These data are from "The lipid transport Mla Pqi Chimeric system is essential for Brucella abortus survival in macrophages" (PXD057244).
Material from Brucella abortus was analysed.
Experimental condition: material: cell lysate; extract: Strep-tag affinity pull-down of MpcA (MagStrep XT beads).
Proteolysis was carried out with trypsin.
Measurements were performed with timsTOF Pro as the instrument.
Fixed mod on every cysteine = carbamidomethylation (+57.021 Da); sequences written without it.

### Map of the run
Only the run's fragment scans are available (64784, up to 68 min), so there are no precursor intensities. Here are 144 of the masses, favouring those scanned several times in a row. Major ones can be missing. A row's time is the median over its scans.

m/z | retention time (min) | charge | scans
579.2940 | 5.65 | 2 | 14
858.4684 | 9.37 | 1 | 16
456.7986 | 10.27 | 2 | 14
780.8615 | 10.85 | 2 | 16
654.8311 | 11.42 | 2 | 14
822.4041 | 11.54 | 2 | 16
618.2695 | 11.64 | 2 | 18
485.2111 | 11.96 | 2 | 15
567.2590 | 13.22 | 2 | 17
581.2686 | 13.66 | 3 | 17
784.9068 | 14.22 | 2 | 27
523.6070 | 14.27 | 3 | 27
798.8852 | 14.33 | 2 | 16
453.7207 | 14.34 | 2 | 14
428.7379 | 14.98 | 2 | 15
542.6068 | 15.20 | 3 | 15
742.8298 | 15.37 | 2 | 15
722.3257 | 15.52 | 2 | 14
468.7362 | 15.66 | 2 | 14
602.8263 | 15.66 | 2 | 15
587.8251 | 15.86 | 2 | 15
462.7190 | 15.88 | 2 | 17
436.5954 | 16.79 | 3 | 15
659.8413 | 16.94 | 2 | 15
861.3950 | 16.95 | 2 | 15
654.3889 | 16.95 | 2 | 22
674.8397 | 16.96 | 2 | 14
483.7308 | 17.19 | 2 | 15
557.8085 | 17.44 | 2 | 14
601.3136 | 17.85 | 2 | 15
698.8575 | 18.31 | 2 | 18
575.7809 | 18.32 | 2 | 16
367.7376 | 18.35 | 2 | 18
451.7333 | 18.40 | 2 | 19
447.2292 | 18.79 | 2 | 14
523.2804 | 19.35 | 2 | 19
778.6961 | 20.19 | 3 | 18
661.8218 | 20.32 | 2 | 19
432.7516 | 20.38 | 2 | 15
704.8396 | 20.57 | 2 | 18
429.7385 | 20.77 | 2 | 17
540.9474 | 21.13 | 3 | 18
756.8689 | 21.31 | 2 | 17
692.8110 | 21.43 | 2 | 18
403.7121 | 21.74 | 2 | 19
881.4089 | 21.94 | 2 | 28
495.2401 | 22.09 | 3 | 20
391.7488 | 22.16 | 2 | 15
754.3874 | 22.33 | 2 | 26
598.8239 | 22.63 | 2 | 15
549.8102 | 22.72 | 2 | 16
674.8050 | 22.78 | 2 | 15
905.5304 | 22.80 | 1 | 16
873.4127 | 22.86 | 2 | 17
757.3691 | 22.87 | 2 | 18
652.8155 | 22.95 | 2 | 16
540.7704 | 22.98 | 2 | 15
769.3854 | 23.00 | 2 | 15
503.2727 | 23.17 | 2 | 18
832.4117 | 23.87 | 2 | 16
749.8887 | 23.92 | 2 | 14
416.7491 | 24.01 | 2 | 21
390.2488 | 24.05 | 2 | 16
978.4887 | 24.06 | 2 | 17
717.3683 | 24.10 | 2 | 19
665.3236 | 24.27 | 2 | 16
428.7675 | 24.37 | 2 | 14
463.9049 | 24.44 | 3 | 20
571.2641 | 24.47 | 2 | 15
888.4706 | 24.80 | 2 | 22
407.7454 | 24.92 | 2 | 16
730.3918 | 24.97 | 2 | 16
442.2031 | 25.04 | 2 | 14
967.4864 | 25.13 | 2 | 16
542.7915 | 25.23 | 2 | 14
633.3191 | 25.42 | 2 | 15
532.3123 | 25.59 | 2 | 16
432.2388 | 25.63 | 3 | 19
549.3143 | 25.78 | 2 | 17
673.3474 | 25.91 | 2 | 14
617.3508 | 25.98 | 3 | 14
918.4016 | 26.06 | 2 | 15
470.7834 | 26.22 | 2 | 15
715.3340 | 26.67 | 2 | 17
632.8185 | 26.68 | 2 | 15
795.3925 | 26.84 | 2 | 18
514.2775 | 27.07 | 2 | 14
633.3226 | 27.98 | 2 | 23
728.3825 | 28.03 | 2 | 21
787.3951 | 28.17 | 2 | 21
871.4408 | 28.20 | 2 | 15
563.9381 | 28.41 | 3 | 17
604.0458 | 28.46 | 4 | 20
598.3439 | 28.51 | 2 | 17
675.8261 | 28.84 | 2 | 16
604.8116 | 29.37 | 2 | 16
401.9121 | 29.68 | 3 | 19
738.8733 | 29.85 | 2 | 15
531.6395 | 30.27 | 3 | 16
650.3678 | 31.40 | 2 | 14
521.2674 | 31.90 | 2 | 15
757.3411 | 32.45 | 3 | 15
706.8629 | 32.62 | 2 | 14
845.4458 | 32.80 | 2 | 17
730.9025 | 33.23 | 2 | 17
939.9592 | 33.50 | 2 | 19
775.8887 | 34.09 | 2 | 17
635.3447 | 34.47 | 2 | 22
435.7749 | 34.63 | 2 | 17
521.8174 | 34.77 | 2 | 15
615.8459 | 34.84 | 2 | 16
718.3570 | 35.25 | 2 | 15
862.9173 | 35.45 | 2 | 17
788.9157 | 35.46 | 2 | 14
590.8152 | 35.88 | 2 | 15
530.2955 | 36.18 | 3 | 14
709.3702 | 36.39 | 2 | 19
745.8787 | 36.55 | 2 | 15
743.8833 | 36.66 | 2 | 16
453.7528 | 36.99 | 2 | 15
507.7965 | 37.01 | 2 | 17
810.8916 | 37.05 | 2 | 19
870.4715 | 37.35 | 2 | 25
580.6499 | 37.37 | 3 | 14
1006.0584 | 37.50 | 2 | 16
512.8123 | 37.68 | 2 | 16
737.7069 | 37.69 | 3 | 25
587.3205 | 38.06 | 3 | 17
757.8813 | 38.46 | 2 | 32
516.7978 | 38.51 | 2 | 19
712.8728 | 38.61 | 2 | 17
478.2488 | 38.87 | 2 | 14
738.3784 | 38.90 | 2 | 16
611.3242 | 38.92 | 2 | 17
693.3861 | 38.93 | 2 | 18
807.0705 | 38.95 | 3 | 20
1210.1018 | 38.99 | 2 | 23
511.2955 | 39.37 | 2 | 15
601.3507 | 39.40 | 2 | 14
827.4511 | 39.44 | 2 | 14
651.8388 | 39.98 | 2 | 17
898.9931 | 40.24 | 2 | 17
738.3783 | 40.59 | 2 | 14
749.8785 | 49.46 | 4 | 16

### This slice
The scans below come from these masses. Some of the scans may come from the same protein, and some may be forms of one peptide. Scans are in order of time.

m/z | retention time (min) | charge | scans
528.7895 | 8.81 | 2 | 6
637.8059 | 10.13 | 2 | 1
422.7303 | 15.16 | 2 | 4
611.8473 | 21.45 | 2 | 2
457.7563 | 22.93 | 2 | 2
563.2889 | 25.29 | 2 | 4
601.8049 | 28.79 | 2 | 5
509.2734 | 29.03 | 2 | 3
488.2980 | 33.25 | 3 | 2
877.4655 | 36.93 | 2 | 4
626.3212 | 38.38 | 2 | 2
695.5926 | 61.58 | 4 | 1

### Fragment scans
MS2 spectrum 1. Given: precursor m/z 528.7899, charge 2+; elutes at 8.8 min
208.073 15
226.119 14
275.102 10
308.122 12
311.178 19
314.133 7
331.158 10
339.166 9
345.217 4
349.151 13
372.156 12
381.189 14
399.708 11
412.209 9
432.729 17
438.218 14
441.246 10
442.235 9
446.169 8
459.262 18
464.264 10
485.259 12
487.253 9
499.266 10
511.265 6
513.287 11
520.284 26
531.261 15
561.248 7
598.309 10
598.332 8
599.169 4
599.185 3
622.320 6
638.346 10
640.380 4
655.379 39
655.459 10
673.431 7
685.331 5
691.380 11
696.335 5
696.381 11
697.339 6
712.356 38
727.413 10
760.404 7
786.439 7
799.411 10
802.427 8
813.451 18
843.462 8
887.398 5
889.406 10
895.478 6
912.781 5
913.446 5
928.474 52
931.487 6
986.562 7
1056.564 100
Possible sequences: no peptide assigned

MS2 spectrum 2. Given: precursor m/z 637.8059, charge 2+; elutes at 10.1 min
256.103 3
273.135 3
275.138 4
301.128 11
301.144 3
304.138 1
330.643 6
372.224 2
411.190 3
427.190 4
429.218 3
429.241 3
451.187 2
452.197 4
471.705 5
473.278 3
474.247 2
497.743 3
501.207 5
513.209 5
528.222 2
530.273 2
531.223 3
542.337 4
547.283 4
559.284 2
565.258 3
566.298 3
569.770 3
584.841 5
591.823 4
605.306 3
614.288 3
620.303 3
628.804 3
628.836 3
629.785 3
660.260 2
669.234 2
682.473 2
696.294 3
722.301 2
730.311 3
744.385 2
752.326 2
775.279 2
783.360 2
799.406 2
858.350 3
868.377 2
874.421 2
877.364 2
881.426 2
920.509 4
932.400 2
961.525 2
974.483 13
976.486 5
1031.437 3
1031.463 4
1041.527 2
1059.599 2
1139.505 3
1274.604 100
Possible sequences:
1) HYTEEAATGAPK [0.99]
Source protein: Purine nucleoside permease (BruAb1_1536, Q57BX0)
Assignments:
1274.604 → p
974.483 → y10
301.128 → b2
471.705 → b9-H2O(2+)
513.209 → b4-H2O
452.197 → b8(2+)
628.804 → p-H2O(2+)
1031.437 → b10
531.223 → b4
273.135 → a2
473.278 → y5
372.224 → y4
660.260 → b5
744.385 → y8

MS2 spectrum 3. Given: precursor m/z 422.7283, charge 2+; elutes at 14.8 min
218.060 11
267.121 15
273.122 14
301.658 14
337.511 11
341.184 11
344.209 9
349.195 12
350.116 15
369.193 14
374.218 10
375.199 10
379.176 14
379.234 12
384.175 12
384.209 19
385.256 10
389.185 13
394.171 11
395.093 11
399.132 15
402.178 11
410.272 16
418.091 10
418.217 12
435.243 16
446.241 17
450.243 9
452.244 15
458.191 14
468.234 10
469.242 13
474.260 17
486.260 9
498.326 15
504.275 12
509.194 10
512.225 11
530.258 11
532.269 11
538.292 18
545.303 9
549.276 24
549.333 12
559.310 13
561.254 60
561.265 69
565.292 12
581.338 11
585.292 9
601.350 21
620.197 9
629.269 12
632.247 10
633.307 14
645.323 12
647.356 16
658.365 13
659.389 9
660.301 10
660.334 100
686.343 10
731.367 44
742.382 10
Possible sequences:
1) LAVDAAER [0.99]
Source protein: Cell division protein FtsA (ftsA, Q57C83)
Assignments:
660.334 → y6
561.265 → y5
731.367 → y7
446.241 → y4
452.244 → b5-H2O
375.199 → y3

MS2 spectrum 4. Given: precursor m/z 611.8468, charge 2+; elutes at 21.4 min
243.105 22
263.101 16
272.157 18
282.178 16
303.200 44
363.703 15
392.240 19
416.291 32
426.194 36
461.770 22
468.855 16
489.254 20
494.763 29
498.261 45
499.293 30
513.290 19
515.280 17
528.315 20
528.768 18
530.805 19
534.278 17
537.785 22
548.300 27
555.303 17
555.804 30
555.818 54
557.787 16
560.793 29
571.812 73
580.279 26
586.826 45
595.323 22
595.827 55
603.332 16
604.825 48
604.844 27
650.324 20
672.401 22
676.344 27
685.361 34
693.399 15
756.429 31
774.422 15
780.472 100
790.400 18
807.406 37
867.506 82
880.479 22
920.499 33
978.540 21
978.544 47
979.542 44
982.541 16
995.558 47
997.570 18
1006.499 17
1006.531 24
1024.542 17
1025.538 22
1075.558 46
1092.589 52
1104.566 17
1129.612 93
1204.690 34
Possible sequences:
1) LNQSGLGHIVGK [0.99]
Source protein: Cell division protein FtsA (ftsA, Q57C83)
Assignments:
780.472 → y8
867.506 → y9
1092.589 → y11-NH3
995.558 → y10
303.200 → y3
807.406 → b8
426.194 → b4-NH3
920.499 → b9
416.291 → y4
595.323 → b6-H2O
978.540 → y10-NH3
790.400 → b8-NH3
555.303 → y11(2+)
603.332 → p-NH3(2+)

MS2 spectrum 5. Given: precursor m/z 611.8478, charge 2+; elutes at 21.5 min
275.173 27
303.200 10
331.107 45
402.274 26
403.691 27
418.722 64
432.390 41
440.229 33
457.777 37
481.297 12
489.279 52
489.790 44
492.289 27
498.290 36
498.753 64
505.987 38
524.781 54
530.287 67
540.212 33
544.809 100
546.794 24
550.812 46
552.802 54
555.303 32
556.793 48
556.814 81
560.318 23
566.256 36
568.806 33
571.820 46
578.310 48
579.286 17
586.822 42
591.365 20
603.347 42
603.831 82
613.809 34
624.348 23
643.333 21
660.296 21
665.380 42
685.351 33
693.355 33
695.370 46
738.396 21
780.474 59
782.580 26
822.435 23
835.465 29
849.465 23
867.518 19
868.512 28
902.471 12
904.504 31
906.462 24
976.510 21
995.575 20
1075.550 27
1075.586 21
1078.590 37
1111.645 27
The same precursor as scan 4 and at about the same time. Recurring here: scan 4's y3, y8, y9, y10 and y11(2+).
Possible sequences:
1) LNQSGLGHIVGK [0.90]
Source protein: Cell division protein FtsA (ftsA, Q57C83)
Assignments:
530.287 → b11-NH3(2+)
780.474 → y8
489.279 → y10-H2O(2+)
603.347 → p-NH3(2+)
498.290 → y10(2+)
555.303 → y11(2+)
546.794 → y11-NH3(2+)
995.575 → y10
867.518 → y9
902.471 → b9-H2O
303.200 → y3

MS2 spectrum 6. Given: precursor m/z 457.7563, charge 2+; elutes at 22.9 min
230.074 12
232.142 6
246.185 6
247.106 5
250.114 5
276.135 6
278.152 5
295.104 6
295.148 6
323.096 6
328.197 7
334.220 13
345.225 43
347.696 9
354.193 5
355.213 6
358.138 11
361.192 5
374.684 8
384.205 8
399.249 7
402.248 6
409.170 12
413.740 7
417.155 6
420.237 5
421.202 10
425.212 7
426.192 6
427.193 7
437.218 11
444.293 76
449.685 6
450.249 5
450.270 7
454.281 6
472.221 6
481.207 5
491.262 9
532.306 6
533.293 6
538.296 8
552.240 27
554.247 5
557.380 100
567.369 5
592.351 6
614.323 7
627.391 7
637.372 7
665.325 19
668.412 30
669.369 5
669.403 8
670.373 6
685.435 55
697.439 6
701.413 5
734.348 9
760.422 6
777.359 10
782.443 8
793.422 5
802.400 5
Possible sequences:
1) DNQLVLGR [0.99]
Source protein: Transcriptional regulator, Crp/Fnr family (BruAb1_0671, Q57E88)
Assignments:
557.380 → y5
444.293 → y4
685.435 → y6
345.225 → y3
668.412 → y6-NH3
230.074 → b2
358.138 → b3
782.443 → y7-NH3
328.197 → y3-NH3
232.142 → y2

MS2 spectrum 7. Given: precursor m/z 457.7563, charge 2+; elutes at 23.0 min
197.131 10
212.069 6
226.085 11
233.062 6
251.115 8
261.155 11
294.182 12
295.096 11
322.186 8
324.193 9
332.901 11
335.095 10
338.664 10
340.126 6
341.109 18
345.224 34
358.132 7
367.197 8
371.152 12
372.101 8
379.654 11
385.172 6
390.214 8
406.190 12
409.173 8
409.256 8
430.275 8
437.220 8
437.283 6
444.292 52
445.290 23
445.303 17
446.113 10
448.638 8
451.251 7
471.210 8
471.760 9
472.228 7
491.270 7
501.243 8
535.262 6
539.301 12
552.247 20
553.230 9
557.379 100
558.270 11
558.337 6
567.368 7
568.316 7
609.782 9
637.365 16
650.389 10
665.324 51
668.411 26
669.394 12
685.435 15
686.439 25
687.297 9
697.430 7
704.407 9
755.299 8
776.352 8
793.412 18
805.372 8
The same precursor as scan 6 and at about the same time. Recurring here: that scan's b3, y3, y4, y5 and y6.
Possible sequences:
1) DNQLVLGR [0.98]
Source protein: Transcriptional regulator, Crp/Fnr family (BruAb1_0671, Q57E88)
Assignments:
557.379 → y5
444.292 → y4
345.224 → y3
668.411 → y6-NH3
341.109 → b3-NH3
685.435 → y6
358.132 → b3
340.126 → b3-H2O
212.069 → b2-H2O

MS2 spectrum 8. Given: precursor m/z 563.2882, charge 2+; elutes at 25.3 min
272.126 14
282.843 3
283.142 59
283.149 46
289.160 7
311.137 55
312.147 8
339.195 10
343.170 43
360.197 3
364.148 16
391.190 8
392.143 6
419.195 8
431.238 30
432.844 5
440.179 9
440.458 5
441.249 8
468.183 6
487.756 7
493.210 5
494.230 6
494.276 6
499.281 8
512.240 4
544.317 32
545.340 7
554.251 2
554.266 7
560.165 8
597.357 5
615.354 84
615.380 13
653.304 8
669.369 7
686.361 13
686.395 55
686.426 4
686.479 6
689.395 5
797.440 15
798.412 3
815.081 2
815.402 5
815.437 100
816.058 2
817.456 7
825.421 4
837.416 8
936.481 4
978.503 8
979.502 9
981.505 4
Possible sequences:
1) FYEAAIAAGGR [0.99]
Source protein: Glyoxalase family protein (BruAb1_1876, Q57AZ6)
Assignments:
815.437 → y9
615.354 → y7
283.142 → a2
311.137 → b2
686.395 → y8
343.170 → y4-NH3
544.317 → y6
431.238 → y5
364.148 → internal YEA
440.179 → b3
979.502 → y10 M+1
978.503 → y10
837.416 → b8
289.160 → y3
669.369 → y8-NH3
493.210 → b4-H2O
360.197 → y4
798.412 → y9-NH3

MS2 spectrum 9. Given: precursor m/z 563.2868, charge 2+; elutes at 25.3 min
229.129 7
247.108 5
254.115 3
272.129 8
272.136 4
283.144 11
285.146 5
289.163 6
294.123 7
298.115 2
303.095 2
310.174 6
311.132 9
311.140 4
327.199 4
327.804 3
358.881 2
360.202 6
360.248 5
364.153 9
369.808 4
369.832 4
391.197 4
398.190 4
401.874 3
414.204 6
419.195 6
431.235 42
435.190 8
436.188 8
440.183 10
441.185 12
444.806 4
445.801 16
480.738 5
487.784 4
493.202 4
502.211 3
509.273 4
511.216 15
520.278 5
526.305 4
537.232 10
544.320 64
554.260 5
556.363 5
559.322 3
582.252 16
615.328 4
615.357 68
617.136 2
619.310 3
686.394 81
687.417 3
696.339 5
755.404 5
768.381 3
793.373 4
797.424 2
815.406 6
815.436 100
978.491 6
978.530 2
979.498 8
Same precursor as scan 8 and at about the same time. Recurring here: that scan's y3, y4, y5, y6, y7, y8, y9 and y10.
Possible sequences:
1) FYEAAIAAGGR [0.99]
Source protein: Glyoxalase family protein (BruAb1_1876, Q57AZ6)
Assignments:
815.436 → y9
686.394 → y8
615.357 → y7
544.320 → y6
431.235 → y5
582.252 → b5
511.216 → b4
283.144 → a2
440.183 → b3
435.190 → internal YEAA
360.202 → y4
289.163 → y3
414.204 → y5-NH3
978.491 → y10
554.260 → a5
311.140 → b2
493.202 → b4-H2O
272.136 → y3-NH3
797.424 → y9-H2O

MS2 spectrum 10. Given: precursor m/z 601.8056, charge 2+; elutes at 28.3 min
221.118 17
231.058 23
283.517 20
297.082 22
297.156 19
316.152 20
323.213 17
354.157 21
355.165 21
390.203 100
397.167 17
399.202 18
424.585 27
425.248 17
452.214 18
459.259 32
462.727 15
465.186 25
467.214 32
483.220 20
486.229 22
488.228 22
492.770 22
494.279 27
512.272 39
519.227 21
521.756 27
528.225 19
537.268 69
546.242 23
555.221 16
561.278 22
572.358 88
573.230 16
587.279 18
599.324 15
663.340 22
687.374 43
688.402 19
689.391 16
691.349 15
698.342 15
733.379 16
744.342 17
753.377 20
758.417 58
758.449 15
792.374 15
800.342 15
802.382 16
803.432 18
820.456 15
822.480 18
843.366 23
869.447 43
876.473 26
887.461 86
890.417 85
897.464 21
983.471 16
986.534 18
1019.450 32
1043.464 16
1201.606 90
Possible sequences:
1) SLDEGEAIVNR [0.90]
Source protein: Oxidoreductase, short chain dehydrogenase/reductase family (BruAb1_0719, Q57E40)
Assignments:
572.358 → y5
887.461 → y8
758.417 → y7
869.447 → y8-H2O
316.152 → b3

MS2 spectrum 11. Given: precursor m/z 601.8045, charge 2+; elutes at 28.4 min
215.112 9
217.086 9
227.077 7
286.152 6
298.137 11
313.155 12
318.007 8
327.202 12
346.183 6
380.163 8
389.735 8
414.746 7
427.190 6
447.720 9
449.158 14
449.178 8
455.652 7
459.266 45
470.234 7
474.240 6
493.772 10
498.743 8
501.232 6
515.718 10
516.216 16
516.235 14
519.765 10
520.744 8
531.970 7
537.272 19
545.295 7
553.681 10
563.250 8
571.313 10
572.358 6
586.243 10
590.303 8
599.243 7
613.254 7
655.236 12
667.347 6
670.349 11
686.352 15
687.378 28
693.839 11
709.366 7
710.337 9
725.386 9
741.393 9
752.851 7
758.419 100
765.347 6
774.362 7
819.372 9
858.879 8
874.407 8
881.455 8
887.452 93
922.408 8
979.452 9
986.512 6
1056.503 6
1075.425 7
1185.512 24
The same precursor as scan 10 and at about the same time. Recurring here: scan 10's y5, y7 and y8.
Possible sequences:
1) SLDEGEAIVNR [0.90]
Source protein: Oxidoreductase, short chain dehydrogenase/reductase family (BruAb1_0719, Q57E40)
Assignments:
758.419 → y7
887.452 → y8
327.202 → internal IVN
298.137 → b3-H2O
741.393 → y7-NH3
613.254 → b6-H2O
572.358 → y5
427.190 → b4-H2O

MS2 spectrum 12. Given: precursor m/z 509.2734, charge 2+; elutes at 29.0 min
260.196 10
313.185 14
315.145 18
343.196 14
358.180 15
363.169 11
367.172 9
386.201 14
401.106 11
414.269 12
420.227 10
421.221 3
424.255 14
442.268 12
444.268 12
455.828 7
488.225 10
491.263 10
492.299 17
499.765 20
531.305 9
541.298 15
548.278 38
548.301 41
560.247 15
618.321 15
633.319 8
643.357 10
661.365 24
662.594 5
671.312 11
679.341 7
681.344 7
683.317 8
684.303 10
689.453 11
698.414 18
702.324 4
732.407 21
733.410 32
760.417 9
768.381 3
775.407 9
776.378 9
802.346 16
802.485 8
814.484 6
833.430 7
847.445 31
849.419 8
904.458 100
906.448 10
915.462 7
Possible sequences:
1) LGDAIGAWSK [0.99]
Source protein: Purine nucleoside permease (BruAb1_1536, Q57BX0)
Assignments:
904.458 → y9
548.278 → y5
847.445 → y8
661.365 → y6
732.407 → y7
315.145 → internal GAW
420.227 → y3
491.263 → y4
643.357 → y6-H2O

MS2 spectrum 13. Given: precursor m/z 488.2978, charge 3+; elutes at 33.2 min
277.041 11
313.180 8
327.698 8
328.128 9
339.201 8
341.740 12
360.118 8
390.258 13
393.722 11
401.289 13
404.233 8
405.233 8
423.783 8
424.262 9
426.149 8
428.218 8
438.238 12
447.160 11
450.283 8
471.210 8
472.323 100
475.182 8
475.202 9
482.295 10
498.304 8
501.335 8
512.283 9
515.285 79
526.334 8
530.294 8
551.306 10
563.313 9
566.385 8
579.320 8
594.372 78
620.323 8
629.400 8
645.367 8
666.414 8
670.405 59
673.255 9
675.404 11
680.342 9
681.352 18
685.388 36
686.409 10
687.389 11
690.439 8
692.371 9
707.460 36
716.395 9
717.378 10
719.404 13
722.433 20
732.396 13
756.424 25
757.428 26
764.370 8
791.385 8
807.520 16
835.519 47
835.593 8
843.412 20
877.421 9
Possible sequences:
1) IGRPLGIAGLPEAAK [0.99]
Source protein: Cell division protein FtsA (ftsA, Q57C83)
Assignments:
515.285 → y5
594.372 → b6
835.519 → b9
685.388 → y7
707.460 → b7
756.424 → y8
807.520 → a9
675.404 → y14(2+)
482.295 → p-H2O(3+)
424.262 → b4
690.439 → b7-NH3

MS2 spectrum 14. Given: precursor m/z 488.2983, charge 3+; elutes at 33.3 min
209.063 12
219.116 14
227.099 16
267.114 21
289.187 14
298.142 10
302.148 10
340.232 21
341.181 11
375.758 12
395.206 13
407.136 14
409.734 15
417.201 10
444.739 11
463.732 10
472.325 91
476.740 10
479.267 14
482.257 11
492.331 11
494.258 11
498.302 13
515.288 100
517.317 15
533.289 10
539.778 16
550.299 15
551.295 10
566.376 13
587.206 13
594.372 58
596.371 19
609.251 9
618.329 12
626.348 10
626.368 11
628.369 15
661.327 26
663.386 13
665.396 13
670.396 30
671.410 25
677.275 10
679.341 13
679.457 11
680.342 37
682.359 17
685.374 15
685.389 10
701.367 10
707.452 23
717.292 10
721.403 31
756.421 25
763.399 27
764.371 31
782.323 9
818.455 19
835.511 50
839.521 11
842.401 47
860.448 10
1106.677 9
Same precursor as scan 13 and at about the same time. The peaks in common include scan 13's b6, b7, b9, y5, y7 and y8.
Possible sequences:
1) IGRPLGIAGLPEAAK [0.90]
Source protein: Cell division protein FtsA (ftsA, Q57C83)
Assignments:
515.288 → y5
594.372 → b6
835.511 → b9
756.421 → y8
707.452 → b7
628.369 → y6
289.187 → y3
566.376 → a6
685.389 → y7
298.142 → internal PEA

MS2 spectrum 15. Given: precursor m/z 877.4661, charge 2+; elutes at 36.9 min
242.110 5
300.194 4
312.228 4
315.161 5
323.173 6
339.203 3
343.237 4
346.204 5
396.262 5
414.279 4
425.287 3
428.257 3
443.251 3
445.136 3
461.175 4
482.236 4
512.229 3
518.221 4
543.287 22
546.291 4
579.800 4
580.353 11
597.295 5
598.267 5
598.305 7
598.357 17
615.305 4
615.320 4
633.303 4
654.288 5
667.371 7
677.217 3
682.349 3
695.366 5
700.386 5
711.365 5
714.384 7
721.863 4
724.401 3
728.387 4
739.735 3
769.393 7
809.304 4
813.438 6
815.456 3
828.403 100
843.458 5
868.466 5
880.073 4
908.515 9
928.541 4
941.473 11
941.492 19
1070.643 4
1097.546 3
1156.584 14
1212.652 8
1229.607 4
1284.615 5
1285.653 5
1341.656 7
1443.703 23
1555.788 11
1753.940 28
Possible sequences:
1) VVLTGGASQLPGMPEAAR [0.45]
2) VVLTGGASQIPGMPEAAR [0.45]
Source protein: Cell division protein FtsA (ftsA, Q57C83)
Assignments, assuming the first:
828.403 → y8
543.287 → y5
941.492 → y9
598.357 → b7
1156.584 → y11
580.353 → b7-H2O
1555.788 → y16
908.515 → b10-H2O
667.371 → b8-H2O
769.393 → y16-H2O(2+)
1341.656 → y14
813.438 → b9
868.466 → p-H2O(2+)
1284.615 → y13
721.863 → y15(2+)
312.228 → b3
339.203 → internal QLP

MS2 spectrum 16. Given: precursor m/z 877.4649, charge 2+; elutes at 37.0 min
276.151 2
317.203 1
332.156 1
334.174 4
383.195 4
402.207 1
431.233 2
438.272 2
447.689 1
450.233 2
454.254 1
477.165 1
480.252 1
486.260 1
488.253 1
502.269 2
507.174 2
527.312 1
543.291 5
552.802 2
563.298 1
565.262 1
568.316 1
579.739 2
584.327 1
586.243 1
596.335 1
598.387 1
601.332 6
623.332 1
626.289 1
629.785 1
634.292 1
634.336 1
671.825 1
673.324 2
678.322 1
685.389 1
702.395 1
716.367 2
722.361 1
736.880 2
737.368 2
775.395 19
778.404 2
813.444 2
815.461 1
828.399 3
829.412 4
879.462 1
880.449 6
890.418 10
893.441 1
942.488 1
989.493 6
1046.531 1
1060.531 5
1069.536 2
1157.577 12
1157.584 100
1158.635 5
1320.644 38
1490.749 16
Possible sequences:
1) VVLTGGASQLPGMPEAAR [0.45]
2) VVLTGGASQIPGMPEAAR [0.45]
Source protein: Cell division protein FtsA (ftsA, Q57C83)
Assignments, assuming the first:
1490.749 → b16-H2O
543.291 → y5
828.399 → y8
1069.536 → y10
813.444 → b9
778.404 → y16(2+)
527.312 → b6
685.389 → b8

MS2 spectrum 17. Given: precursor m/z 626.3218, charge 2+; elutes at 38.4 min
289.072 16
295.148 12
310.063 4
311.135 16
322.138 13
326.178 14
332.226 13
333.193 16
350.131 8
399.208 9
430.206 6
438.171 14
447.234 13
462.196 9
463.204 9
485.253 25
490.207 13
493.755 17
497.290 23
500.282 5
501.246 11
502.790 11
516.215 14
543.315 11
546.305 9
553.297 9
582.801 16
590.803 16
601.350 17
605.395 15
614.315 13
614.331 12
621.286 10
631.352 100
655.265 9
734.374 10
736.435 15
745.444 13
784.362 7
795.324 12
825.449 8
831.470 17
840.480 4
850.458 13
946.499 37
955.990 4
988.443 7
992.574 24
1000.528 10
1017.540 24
Possible sequences:
1) AYADSIIANWK [0.99]
Source protein: Purine nucleoside permease (BruAb1_1536, Q57BX0)
Assignments:
631.352 → y5
946.499 → y8
485.253 → internal IANW
1017.540 → y9
831.470 → y7
333.193 → y2
590.803 → y10(2+)
447.234 → y3
614.331 → y5-NH3
501.246 → y4-NH3
734.374 → b7
621.286 → b6
430.206 → y3-NH3

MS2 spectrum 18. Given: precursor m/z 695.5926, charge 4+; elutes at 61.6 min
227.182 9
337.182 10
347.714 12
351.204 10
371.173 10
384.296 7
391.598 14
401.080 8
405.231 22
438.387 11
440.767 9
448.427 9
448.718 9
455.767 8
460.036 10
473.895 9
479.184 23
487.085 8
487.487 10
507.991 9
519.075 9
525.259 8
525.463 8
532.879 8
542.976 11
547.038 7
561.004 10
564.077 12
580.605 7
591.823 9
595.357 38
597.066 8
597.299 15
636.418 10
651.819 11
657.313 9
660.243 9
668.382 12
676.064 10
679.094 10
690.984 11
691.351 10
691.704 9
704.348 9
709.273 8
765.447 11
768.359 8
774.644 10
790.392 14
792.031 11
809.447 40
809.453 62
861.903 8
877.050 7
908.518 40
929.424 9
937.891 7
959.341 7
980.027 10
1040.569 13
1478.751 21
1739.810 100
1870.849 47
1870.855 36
Possible sequences: no reliable match
Several fragments fit a peptide of similar m/z: LVRPEVDVMCTAFHDNEETFLKK/4 at m/z 695.34, with b5 595.357, y6 765.447, b7 809.453, b8 908.518, y14 1739.810, y15 1870.849

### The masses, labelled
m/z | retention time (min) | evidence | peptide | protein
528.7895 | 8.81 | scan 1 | unknown | -
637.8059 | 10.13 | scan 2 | HYTEEAATGAPK | Purine nucleoside permease (Q57BX0)
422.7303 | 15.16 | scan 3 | LAVDAAER | ftsA
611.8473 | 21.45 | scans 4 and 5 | LNQSGLGHIVGK | ftsA
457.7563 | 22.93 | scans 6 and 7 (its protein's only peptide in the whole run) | DNQLVLGR | Transcriptional regulator, Crp/Fnr family (Q57E88) (rests on one peptide)
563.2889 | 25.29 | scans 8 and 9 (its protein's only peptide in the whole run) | FYEAAIAAGGR | Glyoxalase family protein (Q57AZ6) (rests on one peptide)
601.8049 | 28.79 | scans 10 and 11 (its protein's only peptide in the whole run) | SLDEGEAIVNR | Oxidoreductase, short chain dehydrogenase/reductase family (Q57E40) (rests on one peptide)
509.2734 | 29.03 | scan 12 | LGDAIGAWSK | Purine nucleoside permease (Q57BX0)
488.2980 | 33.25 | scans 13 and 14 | IGRPLGIAGLPEAAK | ftsA
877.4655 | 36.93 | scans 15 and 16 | VVLTGGASQLPGMPEAAR (I or L uncertain) | ftsA
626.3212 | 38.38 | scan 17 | AYADSIIANWK | Purine nucleoside permease (Q57BX0)
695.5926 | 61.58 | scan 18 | unknown | -

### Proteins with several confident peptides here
- Scans 2, 12 and 17: 3 peptides of Purine nucleoside permease (BruAb1_1536, Q57BX0). These scans cover residues 207-218, 236-245 and 324-334 of its 345 residues.
- Scans 3, 4, 5, 13, 14, 15 and 16: 4 peptides of Cell division protein FtsA (ftsA, Q57C83). These scans cover residues 85-92, 337-348, 350-367 and 376-390 of its 440 residues.